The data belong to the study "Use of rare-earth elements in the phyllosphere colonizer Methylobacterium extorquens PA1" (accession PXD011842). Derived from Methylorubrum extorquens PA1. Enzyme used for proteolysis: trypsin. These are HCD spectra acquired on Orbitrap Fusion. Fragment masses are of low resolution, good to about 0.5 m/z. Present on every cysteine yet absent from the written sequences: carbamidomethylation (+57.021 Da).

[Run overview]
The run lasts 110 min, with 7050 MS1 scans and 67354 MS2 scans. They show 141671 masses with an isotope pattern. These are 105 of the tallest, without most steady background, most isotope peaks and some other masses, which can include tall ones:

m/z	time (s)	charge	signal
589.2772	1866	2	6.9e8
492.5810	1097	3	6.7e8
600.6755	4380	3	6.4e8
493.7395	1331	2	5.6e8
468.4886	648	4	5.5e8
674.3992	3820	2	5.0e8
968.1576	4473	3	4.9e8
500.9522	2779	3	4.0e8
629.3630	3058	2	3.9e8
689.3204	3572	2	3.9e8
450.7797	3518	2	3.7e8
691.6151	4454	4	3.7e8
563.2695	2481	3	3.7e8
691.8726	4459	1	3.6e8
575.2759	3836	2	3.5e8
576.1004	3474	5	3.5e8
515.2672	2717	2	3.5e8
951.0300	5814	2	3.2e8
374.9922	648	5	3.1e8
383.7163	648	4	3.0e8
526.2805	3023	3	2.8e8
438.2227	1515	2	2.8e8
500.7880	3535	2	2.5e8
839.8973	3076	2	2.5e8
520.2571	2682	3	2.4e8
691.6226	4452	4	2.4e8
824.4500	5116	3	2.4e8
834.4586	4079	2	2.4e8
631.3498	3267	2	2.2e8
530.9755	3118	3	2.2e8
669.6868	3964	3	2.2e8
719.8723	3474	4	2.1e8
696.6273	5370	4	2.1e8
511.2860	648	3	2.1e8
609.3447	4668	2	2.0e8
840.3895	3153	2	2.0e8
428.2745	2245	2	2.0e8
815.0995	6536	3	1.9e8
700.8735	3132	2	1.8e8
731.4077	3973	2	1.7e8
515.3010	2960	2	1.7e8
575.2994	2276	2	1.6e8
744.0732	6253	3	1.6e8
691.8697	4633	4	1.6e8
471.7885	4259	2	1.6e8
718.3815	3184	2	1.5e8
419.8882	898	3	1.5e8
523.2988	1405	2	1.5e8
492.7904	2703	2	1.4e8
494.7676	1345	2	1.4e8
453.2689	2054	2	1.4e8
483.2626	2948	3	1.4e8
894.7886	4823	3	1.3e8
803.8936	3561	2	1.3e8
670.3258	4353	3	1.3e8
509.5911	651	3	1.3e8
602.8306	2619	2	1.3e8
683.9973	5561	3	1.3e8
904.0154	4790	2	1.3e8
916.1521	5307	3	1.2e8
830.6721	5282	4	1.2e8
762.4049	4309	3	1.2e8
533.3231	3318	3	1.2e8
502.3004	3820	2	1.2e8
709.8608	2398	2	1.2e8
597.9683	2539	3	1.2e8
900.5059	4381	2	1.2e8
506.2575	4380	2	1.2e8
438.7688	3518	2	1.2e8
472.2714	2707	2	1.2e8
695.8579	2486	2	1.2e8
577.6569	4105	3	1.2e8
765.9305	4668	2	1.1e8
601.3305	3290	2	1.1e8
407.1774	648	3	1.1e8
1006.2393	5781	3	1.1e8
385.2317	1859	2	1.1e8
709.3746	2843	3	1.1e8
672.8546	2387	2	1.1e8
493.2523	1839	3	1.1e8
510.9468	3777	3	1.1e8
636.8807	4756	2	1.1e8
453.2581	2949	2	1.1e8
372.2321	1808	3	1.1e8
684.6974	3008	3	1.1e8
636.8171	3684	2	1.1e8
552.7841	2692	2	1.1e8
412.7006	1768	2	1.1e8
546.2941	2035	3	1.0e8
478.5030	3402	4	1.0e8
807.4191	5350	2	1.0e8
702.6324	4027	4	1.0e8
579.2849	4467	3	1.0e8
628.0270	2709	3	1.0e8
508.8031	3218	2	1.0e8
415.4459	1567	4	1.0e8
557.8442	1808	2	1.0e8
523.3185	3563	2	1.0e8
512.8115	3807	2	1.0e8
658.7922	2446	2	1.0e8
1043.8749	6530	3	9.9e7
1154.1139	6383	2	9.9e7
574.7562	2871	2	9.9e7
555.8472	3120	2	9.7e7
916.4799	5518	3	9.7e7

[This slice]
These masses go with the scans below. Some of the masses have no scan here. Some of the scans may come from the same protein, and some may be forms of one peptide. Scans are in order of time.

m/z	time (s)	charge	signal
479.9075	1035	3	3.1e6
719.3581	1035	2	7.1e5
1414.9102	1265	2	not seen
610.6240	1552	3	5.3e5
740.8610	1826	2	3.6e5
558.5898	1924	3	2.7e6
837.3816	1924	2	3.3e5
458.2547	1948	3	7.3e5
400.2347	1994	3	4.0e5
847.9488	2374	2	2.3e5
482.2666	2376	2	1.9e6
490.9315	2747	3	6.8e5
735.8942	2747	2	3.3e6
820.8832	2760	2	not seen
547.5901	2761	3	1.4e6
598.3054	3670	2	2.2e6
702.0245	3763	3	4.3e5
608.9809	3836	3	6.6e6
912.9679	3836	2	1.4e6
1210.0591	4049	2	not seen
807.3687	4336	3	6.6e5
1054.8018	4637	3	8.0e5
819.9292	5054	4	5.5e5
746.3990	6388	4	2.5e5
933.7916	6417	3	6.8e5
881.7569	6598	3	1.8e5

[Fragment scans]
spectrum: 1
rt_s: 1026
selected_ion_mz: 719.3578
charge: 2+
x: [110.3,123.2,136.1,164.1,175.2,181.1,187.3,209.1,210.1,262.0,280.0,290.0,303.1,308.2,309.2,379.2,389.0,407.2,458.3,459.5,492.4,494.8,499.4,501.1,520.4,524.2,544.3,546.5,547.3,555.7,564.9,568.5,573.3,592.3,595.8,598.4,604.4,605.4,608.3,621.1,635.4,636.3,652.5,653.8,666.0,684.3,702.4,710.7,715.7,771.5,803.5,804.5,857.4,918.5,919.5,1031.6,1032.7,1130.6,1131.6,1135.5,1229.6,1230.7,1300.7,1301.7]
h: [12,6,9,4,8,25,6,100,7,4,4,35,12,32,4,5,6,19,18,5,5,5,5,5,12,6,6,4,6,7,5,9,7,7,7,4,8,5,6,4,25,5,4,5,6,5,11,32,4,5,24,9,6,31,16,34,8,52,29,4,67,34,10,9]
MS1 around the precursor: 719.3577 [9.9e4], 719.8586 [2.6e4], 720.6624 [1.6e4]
Likeliest peptide: HAVVIDQENEQR
Certainty: 0.99
Annotation:
y1 175.2
a2 181.1
b2 209.1
b3-H2O 290.0
y2 303.1
b3 308.2
a4 379.2
b4 407.2
a5 492.4
b5 520.4
b10 2+ 568.5
b6 635.4
b6 M+1 636.3
precursor-H2O 2+ 710.7
y6 803.5
y6 M+1 804.5
y7 918.5
y7 M+1 919.5
y8 1031.6
y8 M+1 1032.7
y9 1130.6
y9 M+1 1131.6
b10 1135.5
y10 1229.6
y10 M+1 1230.7
y11 1300.7
y11 M+1 1301.7

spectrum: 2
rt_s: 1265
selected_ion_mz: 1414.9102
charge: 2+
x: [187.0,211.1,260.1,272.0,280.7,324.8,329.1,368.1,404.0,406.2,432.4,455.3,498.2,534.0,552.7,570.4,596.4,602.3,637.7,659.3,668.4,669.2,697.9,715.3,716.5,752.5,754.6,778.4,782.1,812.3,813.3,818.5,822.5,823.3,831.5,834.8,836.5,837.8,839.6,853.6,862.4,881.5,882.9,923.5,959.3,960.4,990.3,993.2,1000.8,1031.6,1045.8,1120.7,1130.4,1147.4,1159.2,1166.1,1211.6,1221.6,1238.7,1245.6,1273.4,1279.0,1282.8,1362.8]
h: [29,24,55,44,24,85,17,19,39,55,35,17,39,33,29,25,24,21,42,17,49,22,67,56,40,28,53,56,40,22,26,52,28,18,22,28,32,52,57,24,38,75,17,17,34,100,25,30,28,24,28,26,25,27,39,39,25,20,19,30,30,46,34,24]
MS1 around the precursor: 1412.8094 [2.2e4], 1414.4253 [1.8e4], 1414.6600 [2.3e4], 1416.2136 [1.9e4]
Likeliest peptide: no confident match

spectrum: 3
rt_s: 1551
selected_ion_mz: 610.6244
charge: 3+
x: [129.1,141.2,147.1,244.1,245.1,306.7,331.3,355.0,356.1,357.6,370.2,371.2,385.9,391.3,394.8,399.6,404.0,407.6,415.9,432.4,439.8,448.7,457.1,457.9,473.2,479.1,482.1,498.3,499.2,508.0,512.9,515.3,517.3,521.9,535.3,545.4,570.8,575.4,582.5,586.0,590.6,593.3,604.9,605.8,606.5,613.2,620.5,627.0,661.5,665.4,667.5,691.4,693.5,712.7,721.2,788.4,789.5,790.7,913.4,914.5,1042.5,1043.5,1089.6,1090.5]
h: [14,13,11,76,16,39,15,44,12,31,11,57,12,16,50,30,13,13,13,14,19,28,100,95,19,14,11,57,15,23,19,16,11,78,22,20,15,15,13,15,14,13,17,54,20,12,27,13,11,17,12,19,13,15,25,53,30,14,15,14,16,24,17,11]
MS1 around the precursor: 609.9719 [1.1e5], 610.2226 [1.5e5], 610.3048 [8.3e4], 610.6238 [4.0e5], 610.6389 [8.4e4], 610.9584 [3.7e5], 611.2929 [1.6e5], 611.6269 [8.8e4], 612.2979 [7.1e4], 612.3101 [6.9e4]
Likeliest peptide: RFGHNEGDEPAFTQPK
Certainty: 0.99
Annotation:
a1 or y1-H2O 129.1
y1 147.1
y2 244.1
b5 2+ 306.7
b6 2+ 371.2
y7 2+ 394.8
b8 2+ 457.1
b4 498.3
b4 M+1 499.2
y9-H2O 2+ 508.0
b9-H2O 2+ 512.9
b9 2+ 521.9
y10 2+ 545.4
precursor-H2O 3+ 604.9
b11 2+ 605.8
y5 620.5
y6 691.4
y7 788.4
y7 M+1 789.5
b8 913.4
b9 1042.5
y10 1089.6
y10 M+1 1090.5

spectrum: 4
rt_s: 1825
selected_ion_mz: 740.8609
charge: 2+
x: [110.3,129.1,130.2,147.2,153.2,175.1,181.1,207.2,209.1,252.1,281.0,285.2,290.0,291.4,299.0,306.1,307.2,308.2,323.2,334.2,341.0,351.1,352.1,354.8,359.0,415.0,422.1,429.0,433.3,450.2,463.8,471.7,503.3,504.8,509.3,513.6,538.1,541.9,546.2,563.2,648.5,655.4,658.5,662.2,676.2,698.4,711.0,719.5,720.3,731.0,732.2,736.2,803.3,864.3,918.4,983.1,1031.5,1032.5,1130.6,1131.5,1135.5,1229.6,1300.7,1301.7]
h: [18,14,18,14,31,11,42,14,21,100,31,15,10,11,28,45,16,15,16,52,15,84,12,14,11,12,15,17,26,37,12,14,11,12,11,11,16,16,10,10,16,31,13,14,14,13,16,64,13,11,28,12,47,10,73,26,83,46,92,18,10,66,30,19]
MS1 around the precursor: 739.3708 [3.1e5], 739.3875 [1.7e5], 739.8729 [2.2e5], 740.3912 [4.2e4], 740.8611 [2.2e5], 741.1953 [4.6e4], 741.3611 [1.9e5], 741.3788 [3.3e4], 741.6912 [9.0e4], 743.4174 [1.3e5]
Against scan 1, this peptide measures about 43.01 Da heavier. Recurring here: scan 1's y1, y6, y7, y8, y9, y10 and y11. Moved by the same mass: that scan's b2 to 252.1, b3 to 351.1, b4 to 450.2.
Likeliest peptide: [+43.0058]-HAVVIDQENEQR
Certainty: 0.90
Annotation:
a1 153.2
y1 175.1
b1 181.1
b2 252.1
y2-H2O 285.2
a3 323.2
b3 351.1
b3 M+1 352.1
b4 450.2
y4 546.2
y6 803.3
y7 918.4
y8 1031.5
y8 M+1 1032.5
y9 1130.6
y9 M+1 1131.5
y10 1229.6
y11 1300.7
y11 M+1 1301.7

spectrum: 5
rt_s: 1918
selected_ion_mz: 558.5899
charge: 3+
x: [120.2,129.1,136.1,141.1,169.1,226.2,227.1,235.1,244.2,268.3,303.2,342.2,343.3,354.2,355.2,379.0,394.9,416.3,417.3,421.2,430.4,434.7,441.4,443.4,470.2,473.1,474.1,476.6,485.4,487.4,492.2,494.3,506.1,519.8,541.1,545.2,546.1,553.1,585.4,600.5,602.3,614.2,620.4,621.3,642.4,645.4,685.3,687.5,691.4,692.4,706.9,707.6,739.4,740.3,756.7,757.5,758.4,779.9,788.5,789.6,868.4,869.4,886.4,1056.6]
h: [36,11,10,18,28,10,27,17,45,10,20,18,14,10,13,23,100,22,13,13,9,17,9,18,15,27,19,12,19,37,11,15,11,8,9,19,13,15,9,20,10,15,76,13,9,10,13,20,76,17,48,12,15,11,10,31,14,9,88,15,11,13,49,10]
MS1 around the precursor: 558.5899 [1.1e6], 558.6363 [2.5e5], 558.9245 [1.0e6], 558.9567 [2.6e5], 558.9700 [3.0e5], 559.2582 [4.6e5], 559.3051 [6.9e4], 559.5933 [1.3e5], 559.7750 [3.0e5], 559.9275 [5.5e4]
Compared with scan 3, this peptide measures about 156.10 Da lighter. Shared peaks include that scan's y2, y5, y6, y7, y7 2+ and y10 2+. Moved by the same mass: that scan's b4 to 342.2 (b3 here), b8 to 757.5 (b7 here), b9 to 886.4 (b8 here).
Likeliest peptide: FGHNEGDEPAFTQPK
Certainty: 0.99
Annotation:
imm. F 120.2
y2-H2O 226.2
y2 244.2
b3 342.2
y3-NH3 355.2
y7 2+ 394.9
b8-H2O 2+ 434.7
b9 2+ 492.2
y10 2+ 545.2
y5 620.4
y5 M+1 621.3
b6 642.4
y6 691.4
y6 M+1 692.4
b13-H2O 2+ 706.9
b7-H2O 739.4
b7 757.5
b7 M+1 758.4
y7 788.5
y7 M+1 789.6
b8-H2O 868.4
b8 886.4

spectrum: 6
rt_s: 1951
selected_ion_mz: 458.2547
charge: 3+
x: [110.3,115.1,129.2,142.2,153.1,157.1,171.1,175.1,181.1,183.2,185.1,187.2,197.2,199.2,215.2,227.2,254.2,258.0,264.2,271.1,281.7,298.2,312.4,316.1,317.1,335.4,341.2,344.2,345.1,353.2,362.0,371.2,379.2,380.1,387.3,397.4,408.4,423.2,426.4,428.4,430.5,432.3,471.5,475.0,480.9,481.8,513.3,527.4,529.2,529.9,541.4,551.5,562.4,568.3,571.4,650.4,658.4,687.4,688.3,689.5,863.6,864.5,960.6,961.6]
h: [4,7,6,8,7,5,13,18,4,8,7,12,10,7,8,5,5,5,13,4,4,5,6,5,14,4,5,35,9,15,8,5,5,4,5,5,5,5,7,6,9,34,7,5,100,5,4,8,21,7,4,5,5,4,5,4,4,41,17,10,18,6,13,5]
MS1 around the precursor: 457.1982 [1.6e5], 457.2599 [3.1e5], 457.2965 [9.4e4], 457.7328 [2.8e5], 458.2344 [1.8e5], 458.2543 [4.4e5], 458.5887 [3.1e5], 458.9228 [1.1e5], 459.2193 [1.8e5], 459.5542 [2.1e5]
Likeliest peptide: ITTPPPGFHLHR
Certainty: 0.99
Annotation:
y1 175.1
a2 187.2
b2-H2O 197.2
b2 215.2
y2 312.4
y7 2+ 432.3
b9 2+ 475.0
y8 2+ 480.9
y9 2+ 529.2
y4 562.4
y7 863.6
y7 M+1 864.5
y8 960.6
y8 M+1 961.6

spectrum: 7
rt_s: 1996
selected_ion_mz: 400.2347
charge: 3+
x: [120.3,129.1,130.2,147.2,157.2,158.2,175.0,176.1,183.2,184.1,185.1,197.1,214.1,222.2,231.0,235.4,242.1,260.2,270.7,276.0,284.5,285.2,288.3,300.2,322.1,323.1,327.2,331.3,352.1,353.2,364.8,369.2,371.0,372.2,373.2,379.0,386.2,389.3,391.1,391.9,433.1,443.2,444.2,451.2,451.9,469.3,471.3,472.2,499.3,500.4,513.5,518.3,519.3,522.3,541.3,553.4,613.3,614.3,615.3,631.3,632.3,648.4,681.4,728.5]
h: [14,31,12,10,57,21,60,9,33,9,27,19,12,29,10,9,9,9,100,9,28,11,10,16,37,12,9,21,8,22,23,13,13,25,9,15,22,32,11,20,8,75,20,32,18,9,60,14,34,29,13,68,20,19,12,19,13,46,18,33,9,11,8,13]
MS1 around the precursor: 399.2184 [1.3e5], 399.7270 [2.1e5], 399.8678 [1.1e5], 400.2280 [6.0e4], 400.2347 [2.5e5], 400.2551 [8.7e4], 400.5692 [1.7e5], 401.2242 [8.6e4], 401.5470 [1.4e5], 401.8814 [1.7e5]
Likeliest peptide: GRTGVPLETLR
Certainty: 0.50
Other possibilities: GRTGVPIETLR (prob. 0.50)
Annotation (first sequence):
y1-H2O 157.2
y1 175.0
b2-NH3 197.1
b2 214.1
y2 288.3
y6 2+ 364.8
b4 372.2
y3 389.3
y8 2+ 443.2
b5 471.3
b5 M+1 472.2
y4 518.3
y4 M+1 519.3
y5 631.3
y5 M+1 632.3
b7 681.4
y6 728.5

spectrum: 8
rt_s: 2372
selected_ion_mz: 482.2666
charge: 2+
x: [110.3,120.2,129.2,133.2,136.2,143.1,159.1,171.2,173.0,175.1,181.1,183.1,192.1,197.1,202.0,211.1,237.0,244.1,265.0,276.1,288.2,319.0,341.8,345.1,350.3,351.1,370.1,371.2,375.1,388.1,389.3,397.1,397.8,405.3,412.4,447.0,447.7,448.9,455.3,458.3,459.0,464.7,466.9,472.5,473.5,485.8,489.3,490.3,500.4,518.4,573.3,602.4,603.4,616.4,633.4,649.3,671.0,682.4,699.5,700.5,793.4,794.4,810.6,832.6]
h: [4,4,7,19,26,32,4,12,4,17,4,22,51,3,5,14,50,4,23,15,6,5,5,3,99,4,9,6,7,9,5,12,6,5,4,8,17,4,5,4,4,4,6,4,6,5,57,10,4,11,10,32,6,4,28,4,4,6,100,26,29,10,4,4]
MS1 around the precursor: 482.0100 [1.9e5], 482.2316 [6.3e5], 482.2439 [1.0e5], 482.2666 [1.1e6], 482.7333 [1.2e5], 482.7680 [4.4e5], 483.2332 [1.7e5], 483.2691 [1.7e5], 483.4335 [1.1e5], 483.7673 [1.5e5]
Likeliest peptide: YTPLNSLR
Certainty: 0.99
Annotation:
y1 175.1
a2 237.0
b2 265.0
y2 288.2
y6 2+ 350.3
y3 375.1
y4 489.3
y4 M+1 490.3
y5 602.4
y5 M+1 603.4
y6-NH3 682.4
y6 699.5
y6 M+1 700.5

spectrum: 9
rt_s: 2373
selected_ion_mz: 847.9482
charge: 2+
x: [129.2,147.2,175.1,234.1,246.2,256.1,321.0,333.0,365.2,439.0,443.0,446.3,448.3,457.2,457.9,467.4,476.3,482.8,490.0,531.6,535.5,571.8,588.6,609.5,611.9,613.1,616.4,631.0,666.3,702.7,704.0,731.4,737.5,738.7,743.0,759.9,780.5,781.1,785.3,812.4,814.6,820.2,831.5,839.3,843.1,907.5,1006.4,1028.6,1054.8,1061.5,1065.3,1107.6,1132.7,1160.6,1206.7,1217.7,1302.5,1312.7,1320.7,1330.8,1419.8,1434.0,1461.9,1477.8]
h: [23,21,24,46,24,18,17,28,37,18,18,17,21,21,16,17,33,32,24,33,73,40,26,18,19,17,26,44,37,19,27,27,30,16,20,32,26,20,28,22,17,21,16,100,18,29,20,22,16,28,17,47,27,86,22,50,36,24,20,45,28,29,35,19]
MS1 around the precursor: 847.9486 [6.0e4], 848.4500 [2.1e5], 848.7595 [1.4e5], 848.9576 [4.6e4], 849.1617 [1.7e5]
Likeliest peptide: YVGRPASASTAVGLMSK
Certainty: 0.99
Annotation:
y1-H2O 129.2
y1 147.2
y2 234.1
b2-NH3 246.2
y3 365.2
a4 448.3
b4 476.3
y10 2+ 482.8
b11 2+ 531.6
y5 535.5
b13 2+ 609.5
a6 or y6-H2O 616.4
b7 731.4
precursor-H2O 2+ 839.3
b11 1061.5
b12 1160.6
b13 1217.7
b14-H2O 1312.7
b14 1330.8
b15 1461.9

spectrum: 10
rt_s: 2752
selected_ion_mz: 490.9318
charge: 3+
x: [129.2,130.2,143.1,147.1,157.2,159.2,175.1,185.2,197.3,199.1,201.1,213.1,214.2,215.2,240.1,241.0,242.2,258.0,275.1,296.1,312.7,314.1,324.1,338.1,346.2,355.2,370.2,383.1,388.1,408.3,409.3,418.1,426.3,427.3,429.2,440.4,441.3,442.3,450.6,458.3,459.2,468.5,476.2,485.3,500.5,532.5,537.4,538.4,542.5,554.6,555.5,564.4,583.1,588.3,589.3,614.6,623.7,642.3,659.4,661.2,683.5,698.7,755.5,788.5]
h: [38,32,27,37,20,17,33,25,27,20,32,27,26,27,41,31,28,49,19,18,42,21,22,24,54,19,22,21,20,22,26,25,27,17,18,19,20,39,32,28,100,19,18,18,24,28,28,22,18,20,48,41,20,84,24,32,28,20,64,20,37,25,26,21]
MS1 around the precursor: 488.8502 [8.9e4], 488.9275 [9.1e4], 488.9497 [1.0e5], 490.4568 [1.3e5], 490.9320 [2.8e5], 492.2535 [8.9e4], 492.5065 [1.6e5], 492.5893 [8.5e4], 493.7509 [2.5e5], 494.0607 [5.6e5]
Likeliest peptide: QLIAEQEAEIAQK
Certainty: 0.99
Annotation:
y1 147.1
y2 275.1
y3 346.2
b3 355.2
b4-NH3 409.3
b4 426.3
y4-H2O 441.3
b8 2+ 442.3
y4 459.2
precursor-H2O 3+ 485.3
b5 555.5
y5 588.3
y5 M+1 589.3
y6 659.4
y7 788.5

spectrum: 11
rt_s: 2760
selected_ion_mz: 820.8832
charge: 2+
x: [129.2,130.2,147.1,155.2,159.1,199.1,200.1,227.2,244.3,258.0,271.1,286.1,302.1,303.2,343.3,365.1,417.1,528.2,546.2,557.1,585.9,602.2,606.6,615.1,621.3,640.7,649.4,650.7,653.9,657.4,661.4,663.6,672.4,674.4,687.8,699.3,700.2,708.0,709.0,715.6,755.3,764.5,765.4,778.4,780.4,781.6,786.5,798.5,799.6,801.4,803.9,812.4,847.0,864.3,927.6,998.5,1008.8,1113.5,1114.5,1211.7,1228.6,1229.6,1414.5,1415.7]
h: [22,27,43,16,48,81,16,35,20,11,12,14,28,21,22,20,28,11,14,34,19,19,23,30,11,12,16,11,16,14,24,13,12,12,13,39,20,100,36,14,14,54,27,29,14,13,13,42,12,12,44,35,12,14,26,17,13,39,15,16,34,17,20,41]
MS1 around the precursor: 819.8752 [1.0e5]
Likeliest peptide: ILWDDAEHDENGVK
Certainty: 0.99
Annotation:
y1-H2O 129.2
y1-NH3 130.2
y1 147.1
imm. W 159.1
a2 199.1
b2 227.2
y3 303.2
b4 528.2
y10 2+ 557.1
y11 2+ 615.1
y6 661.4
y12 2+ 708.0
y13 2+ 764.5
y7-H2O 780.4
y7 798.5
y7 M+1 799.6
precursor-H2O 2+ 812.4
y8 927.6
y9 998.5
y10 1113.5
y10 M+1 1114.5
y11 1228.6
y11 M+1 1229.6

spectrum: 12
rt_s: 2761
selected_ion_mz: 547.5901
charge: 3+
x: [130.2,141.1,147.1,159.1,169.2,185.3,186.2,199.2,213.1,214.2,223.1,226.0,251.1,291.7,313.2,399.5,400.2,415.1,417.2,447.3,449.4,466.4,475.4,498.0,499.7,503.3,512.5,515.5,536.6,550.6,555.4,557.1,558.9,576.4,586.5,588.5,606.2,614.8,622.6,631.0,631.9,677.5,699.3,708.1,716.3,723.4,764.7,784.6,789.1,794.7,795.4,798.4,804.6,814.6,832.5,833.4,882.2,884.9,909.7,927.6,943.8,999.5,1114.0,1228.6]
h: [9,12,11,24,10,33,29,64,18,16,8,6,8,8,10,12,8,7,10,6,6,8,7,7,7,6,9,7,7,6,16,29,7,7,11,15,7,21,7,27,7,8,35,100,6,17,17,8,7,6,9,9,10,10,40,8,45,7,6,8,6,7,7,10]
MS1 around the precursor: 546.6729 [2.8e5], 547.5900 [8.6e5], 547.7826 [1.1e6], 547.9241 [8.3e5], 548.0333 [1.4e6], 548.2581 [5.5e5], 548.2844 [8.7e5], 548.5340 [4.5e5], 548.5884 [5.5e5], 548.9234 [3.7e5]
Same neutral mass as scan 11, in a different charge state and at about the same time. Shared peaks include scan 11's y1, y7, y8, y10 2+, y11, y11 2+, y12 2+ and y13 2+.
Likeliest peptide: ILWDDAEHDENGVK
Certainty: 0.99
Annotation:
y1-NH3 130.2
y1 147.1
imm. W 159.1
a2 199.2
y4 417.2
y9 2+ 499.7
y10 2+ 557.1
y11 2+ 614.8
y12-NH3 2+ or y12-H2O 2+ 699.3
y12 2+ 708.1
y13 2+ 764.7
y7 798.4
y8 927.6
y11 1228.6

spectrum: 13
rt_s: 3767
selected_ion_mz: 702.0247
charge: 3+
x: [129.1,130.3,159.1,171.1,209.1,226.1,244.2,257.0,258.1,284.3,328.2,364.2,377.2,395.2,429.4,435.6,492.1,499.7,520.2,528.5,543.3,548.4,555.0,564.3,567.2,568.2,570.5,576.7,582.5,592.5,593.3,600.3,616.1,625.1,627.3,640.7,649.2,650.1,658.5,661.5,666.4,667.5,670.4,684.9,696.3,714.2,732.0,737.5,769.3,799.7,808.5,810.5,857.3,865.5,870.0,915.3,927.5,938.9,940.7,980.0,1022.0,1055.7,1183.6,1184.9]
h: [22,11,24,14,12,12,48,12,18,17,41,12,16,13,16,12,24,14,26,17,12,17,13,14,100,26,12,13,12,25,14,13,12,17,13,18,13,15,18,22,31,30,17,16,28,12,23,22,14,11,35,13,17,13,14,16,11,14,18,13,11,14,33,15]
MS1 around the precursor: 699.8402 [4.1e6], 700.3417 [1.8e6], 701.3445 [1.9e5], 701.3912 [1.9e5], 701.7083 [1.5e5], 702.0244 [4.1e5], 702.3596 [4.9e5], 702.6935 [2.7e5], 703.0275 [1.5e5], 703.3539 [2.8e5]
Likeliest peptide: KQDLNAWAAGAGIAAVPAAHDG
Certainty: 0.99
Annotation:
b2 2+ 129.1
imm. W 159.1
y6 2+ 284.3
y3 328.2
b10 2+ 528.5
b11-H2O 2+ 555.0
y6 567.2
y6 M+1 568.2
b12 2+ 592.5
y15 2+ 625.1
b13 2+ 649.2
y7 666.4
b6 670.4
precursor-H2O 3+ 696.3
y8 737.5
y9 808.5
y18 2+ 810.5
b8 927.5
b10 1055.7
b12 1183.6

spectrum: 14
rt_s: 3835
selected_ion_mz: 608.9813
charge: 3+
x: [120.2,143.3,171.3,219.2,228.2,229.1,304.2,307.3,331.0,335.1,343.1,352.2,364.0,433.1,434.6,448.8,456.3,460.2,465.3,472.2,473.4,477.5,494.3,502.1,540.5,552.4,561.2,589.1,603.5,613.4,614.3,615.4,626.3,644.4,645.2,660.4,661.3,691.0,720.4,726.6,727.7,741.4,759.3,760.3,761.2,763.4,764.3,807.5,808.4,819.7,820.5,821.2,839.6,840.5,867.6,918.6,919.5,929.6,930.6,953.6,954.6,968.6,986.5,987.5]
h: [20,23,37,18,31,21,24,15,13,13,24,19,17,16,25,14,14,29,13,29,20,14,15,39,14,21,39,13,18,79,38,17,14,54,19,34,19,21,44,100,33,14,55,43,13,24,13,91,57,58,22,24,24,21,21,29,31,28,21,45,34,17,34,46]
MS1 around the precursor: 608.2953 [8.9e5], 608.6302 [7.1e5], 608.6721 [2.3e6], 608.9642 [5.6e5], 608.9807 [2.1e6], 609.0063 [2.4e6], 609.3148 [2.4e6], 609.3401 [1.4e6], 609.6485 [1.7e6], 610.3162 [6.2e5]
Likeliest peptide: RVPMEILGGLDGDEPAR
Certainty: 0.99
Annotation:
y2-H2O or a2 228.2
b5 2+ 307.3
y3 343.1
b6 2+ 364.0
b8 2+ 448.8
y9-H2O 2+ or a4 456.3
y9 2+ 465.3
y4 472.2
b9 2+ 477.5
b5 613.4
b5 M+1 614.3
y6 644.4
y6 M+1 645.2
y7 759.3
b7 839.6
y9 929.6
y9 M+1 930.6
b9 953.6
b9 M+1 954.6
y10 986.5

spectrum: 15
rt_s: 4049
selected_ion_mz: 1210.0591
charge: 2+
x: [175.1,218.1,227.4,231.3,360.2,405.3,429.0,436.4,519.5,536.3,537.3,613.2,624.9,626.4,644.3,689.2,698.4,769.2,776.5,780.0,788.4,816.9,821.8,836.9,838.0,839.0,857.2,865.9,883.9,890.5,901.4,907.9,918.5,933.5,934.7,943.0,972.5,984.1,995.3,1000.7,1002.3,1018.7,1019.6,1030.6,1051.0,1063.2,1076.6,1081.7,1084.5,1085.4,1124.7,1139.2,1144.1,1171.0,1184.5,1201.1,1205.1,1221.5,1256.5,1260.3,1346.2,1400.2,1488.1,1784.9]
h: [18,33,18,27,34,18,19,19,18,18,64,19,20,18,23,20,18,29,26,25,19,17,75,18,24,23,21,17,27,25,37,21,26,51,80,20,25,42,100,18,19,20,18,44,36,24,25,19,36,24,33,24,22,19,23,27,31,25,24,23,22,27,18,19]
Likeliest peptide: MVEAPIFHCNGDDPEAVTFAAK
Certainty: 0.99
Annotation:
y2 218.1
b3 360.2
y4 436.4
y5 537.3
b7 788.4
y9 933.5
y18 2+ 995.3
y19 2+ 1030.6
precursor-H2O 2+ 1201.1
b11 1256.5

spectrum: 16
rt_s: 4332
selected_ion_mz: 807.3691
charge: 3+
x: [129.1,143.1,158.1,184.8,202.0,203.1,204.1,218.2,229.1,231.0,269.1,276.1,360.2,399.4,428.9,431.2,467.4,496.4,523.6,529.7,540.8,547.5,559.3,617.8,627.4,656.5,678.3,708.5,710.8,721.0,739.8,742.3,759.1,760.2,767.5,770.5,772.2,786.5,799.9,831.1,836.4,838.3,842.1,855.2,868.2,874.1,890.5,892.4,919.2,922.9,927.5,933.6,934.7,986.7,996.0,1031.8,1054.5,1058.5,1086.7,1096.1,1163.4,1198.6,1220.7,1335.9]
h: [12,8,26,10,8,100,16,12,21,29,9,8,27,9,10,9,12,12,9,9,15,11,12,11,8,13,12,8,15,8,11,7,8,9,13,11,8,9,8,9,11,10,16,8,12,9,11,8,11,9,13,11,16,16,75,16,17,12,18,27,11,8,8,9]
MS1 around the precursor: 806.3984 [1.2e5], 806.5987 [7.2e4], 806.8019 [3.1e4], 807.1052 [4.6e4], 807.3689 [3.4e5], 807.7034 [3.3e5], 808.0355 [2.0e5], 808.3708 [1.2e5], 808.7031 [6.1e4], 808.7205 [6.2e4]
Relative to scan 15, the neutral mass is about 0.98 Da heavier. Recurring here: that scan's b3, y2 and y9.
Likeliest peptide: MVEAPIFHCN[+0.9840]GDDPEAVTFAAK
Certainty: 0.90
Annotation:
y1-H2O 129.1
a2 203.1
y2 218.2
b2 231.0
y5 2+ 269.1
b3 360.2
b4 431.2
y9 2+ 467.4
b7-H2O 770.5
y8 836.4
y16 2+ 890.5
y9 933.6
y11 1163.4
y12 1220.7

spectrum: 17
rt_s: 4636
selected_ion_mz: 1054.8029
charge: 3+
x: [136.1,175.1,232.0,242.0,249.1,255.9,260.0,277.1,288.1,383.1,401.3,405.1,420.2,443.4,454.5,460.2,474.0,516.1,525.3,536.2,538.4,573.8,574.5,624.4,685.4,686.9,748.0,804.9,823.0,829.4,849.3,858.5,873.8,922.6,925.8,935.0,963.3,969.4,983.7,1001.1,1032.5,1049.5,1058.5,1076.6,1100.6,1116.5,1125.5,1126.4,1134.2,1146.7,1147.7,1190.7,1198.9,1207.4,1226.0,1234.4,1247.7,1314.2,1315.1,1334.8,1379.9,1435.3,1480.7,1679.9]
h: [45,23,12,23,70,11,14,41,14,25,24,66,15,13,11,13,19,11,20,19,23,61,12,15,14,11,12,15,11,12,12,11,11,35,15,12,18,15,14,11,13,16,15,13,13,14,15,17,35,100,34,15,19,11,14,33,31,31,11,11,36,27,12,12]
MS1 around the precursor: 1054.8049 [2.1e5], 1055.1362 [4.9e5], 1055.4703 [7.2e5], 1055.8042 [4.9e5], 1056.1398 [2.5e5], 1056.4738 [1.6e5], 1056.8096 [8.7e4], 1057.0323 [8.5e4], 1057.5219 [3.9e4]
Likeliest peptide: YLQMCAEDNMQVANCSTPSNYFHILR
Certainty: 0.99
Annotation:
imm. Y 136.1
y1 175.1
a2 249.1
b2 277.1
y2 288.1
y3 401.3
b3 405.1
y8 2+ 525.3
b4 536.2
y4 538.4
y9 2+ 573.8
y10 2+ 624.4
y5 685.4
y12 2+ 748.0
y13 2+ 804.9
y8-NH3 1032.5
y8 1049.5
y18 2+ 1076.6
b9 1125.5
y19 2+ 1134.2
y9 1146.7
y9 M+1 1147.7
y20 2+ 1198.9
y21 2+ 1234.4
y10 1247.7
y22 2+ 1314.2
y11 1334.8
y23 2+ 1379.9
y14 1679.9

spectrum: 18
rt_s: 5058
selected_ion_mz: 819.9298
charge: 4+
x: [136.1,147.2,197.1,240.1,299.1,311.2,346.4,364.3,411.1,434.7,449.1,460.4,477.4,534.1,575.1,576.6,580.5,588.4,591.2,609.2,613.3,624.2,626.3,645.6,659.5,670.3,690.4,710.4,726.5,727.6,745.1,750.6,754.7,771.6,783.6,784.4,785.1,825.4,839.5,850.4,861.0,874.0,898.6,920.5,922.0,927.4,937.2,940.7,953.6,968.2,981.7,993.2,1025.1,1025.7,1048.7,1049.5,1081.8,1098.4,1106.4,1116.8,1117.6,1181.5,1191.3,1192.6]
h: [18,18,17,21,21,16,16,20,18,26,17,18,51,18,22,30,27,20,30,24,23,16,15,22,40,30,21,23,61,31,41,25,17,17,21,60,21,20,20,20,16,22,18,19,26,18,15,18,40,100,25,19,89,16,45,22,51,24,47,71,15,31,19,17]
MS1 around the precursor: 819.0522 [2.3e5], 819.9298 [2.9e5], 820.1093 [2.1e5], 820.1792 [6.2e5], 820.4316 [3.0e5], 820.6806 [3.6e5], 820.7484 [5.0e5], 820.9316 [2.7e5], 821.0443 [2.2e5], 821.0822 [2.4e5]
Compared with scan 14, the neutral mass is about 1451.77 Da heavier. Recurring here: scan 14's b5, b7, b8 2+, b9 and b9 2+. Shifted by that mass, divided by the ion's charge: that scan's y9 2+ to 1191.3 (y22 2+ here).
Likeliest peptide: RVPMEILGGLDGDEPARQLIAEQEAEIAQK
Certainty: 0.90
Annotation:
y1 147.2
y3 346.4
b8 2+ 449.1
b9 2+ 477.4
b10 2+ 534.1
y5 588.4
b5 613.3
y6 659.5
b6 726.5
b6 M+1 727.6
b21 3+ 745.1
y7-NH3 771.6
b7 839.5
b9 953.6
b18 2+ 968.2
y19 2+ 1048.7
y20 2+ 1106.4
b21 2+ or y10 1116.8
b22 2+ 1181.5
y22 2+ 1191.3

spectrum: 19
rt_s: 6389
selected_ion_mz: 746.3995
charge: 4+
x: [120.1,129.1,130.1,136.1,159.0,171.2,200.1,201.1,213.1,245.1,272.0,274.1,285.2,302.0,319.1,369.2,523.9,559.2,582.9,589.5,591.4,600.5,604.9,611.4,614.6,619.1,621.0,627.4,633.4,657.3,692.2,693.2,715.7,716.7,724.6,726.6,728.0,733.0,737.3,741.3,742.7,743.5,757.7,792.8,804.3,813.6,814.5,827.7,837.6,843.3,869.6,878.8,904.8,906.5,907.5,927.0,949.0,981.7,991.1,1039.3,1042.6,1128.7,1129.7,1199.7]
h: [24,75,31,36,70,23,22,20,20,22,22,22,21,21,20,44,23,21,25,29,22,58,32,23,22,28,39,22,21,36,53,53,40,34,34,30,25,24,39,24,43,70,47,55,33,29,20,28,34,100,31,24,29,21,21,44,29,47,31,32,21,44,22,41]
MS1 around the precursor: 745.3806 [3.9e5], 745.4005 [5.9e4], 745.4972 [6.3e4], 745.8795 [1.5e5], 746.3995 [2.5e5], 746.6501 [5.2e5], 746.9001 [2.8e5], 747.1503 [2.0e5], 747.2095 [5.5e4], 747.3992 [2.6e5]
Likeliest peptide: AKAVETGVGIDWATAEALAFGSLLIEGHR
Certainty: 0.99
Annotation:
imm. F 120.1
b3 2+ 136.1
imm. W 159.0
b2 200.1
y3 369.2
b6 600.5
y5 611.4
b12 2+ 614.6
b7 or y12 2+ 657.3
y6 724.6
y21 3+ 743.5
y15 2+ 792.8
b9 813.6
y7 837.6
y16 2+ 843.3
y17 2+ 878.8
y9 981.7
y10 1128.7
y10 M+1 1129.7
y11 1199.7

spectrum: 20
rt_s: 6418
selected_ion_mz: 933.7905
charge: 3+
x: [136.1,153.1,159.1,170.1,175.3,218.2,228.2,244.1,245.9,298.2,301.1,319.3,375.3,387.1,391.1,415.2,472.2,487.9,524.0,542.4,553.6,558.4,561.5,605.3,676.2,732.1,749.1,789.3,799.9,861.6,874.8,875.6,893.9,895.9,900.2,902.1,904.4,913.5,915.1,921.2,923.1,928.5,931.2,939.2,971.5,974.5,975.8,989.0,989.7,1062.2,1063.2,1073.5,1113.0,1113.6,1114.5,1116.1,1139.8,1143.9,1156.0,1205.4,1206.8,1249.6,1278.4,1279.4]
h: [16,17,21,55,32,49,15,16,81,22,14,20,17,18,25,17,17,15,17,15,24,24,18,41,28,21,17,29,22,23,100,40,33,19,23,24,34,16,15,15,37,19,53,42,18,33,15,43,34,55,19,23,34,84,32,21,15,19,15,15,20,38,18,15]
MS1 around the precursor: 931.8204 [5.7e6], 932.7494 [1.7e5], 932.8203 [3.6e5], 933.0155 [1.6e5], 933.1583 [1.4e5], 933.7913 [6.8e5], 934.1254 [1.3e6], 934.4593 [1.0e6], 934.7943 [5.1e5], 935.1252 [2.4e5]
Likeliest peptide: NMGSWTFVEPYLDWVLGQAGSASKR
Certainty: 0.99
Annotation:
imm. Y 136.1
imm. W 159.1
y1 175.3
a2 218.2
b2 245.9
y10 2+ 487.9
y6 605.3
y7 676.2
y16 2+ 874.8
y24 3+ 895.9
b15-H2O 2+ 904.4
b15 2+ 913.5
b8 923.1
y17 2+ 939.2
y10 974.5
y18 2+ 989.0
b17-H2O 2+ 989.7
y19 2+ 1062.2
y11 1073.5
y20 2+ 1113.0
b22 2+ or y21 2+ 1205.4

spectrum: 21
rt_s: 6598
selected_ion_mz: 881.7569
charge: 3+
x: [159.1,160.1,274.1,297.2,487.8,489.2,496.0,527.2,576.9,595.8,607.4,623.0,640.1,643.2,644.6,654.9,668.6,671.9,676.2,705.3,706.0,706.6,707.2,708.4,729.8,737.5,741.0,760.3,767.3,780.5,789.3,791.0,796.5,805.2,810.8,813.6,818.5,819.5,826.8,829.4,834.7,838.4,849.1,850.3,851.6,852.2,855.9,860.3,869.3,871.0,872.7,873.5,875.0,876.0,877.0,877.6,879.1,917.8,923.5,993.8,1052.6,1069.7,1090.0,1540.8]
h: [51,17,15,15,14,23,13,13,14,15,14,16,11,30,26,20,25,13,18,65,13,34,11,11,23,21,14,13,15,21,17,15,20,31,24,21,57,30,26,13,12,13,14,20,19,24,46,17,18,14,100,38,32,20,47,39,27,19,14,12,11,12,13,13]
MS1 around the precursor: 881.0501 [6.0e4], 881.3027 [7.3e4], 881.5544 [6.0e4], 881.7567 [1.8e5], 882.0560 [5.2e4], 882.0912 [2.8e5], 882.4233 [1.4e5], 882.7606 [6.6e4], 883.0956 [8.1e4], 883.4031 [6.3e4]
Relative to scan 20, this peptide measures about 156.10 Da lighter. Recurring here: scan 20's b8. Moved by the same mass, divided by the ion's charge: that scan's y10 to 818.5 (y9 here), y16 2+ to 796.5 (y15 2+ here).
Likeliest peptide: NMGSWTFVEPYLDWVLGQAGSASK
Certainty: 0.90
Annotation:
imm. W 159.1
y8 705.3
y15 2+ 796.5
y9 818.5
y9 M+1 819.5
b8 923.5
b9 1052.6
b13 1540.8

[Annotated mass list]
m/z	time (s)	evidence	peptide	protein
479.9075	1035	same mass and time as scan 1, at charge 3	HAVVIDQENEQR	2-oxoglutarate dehydrogenase E1 component (A0AAX3WMK6)
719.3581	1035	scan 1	HAVVIDQENEQR	2-oxoglutarate dehydrogenase E1 component (A0AAX3WMK6)
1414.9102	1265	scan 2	no label	-
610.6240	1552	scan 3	RFGHNEGDEPAFTQPK	2-oxoglutarate dehydrogenase E1 component (A0AAX3WMK6)
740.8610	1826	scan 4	[+43.0058]-HAVVIDQENEQR	2-oxoglutarate dehydrogenase E1 component (A0AAX3WMK6)
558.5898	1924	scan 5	FGHNEGDEPAFTQPK	2-oxoglutarate dehydrogenase E1 component (A0AAX3WMK6)
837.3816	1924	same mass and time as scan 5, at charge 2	FGHNEGDEPAFTQPK	2-oxoglutarate dehydrogenase E1 component (A0AAX3WMK6)
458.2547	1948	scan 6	ITTPPPGFHLHR	2-oxoglutarate dehydrogenase E1 component (A0AAX3WMK6)
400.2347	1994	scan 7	GRTGVPLETLR (I or L uncertain)	2-oxoglutarate dehydrogenase E1 component (A0AAX3WMK6)
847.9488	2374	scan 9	YVGRPASASTAVGLMSK	2-oxoglutarate dehydrogenase E1 component (A0AAX3WMK6)
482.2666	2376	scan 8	YTPLNSLR	2-oxoglutarate dehydrogenase E1 component (A0AAX3WMK6)
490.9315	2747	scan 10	QLIAEQEAEIAQK	Uncharacterized protein (A0A1S1P7I6)
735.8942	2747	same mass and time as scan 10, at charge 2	QLIAEQEAEIAQK	Uncharacterized protein (A0A1S1P7I6)
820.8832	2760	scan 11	ILWDDAEHDENGVK	2-oxoglutarate dehydrogenase E1 component (A0AAX3WMK6)
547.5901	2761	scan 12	ILWDDAEHDENGVK	2-oxoglutarate dehydrogenase E1 component (A0AAX3WMK6)
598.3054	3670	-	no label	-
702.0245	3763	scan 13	KQDLNAWAAGAGIAAVPAAHDG	VWA domain-containing protein (A0AAX3WM68)
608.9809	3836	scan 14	RVPMEILGGLDGDEPAR	Uncharacterized protein (A0A1S1P7I6)
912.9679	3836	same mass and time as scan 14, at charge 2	RVPMEILGGLDGDEPAR	Uncharacterized protein (A0A1S1P7I6)
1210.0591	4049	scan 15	MVEAPIFHCNGDDPEAVTFAAK	2-oxoglutarate dehydrogenase E1 component (A0AAX3WMK6)
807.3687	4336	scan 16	MVEAPIFHCN[+0.9840]GDDPEAVTFAAK	2-oxoglutarate dehydrogenase E1 component (A0AAX3WMK6)
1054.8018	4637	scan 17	YLQMCAEDNMQVANCSTPSNYFHILR	2-oxoglutarate dehydrogenase E1 component (A0AAX3WMK6)
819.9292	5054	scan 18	RVPMEILGGLDGDEPARQLIAEQEAEIAQK	Uncharacterized protein (A0A1S1P7I6)
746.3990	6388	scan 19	AKAVETGVGIDWATAEALAFGSLLIEGHR	2-oxoglutarate dehydrogenase E1 component (A0AAX3WMK6)
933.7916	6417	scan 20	NMGSWTFVEPYLDWVLGQAGSASKR	2-oxoglutarate dehydrogenase E1 component (A0AAX3WMK6)
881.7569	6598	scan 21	NMGSWTFVEPYLDWVLGQAGSASK	2-oxoglutarate dehydrogenase E1 component (A0AAX3WMK6)

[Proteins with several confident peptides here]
- Scans 1, 3, 4, 5, 6, 7, 8, 9, 11, 12, 15, 16, 17, 19, 20 and 21: 13 peptides of 2-oxoglutarate dehydrogenase E1 component (KEC54_09435, A0AAX3WMK6, Methylorubrum extorquens). These scans cover residues 460-481, 503-518, 597-607, 613-624, 634-662, 679-698, 789-814, 855-868, 938-962 and 965-981 of its 996 residues.
- Scans 10, 14 and 18: 3 peptides of Uncharacterized protein (BK022_07870, A0A1S1P7I6, Methylorubrum extorquens). These scans cover residues 31-60 of its 83 residues.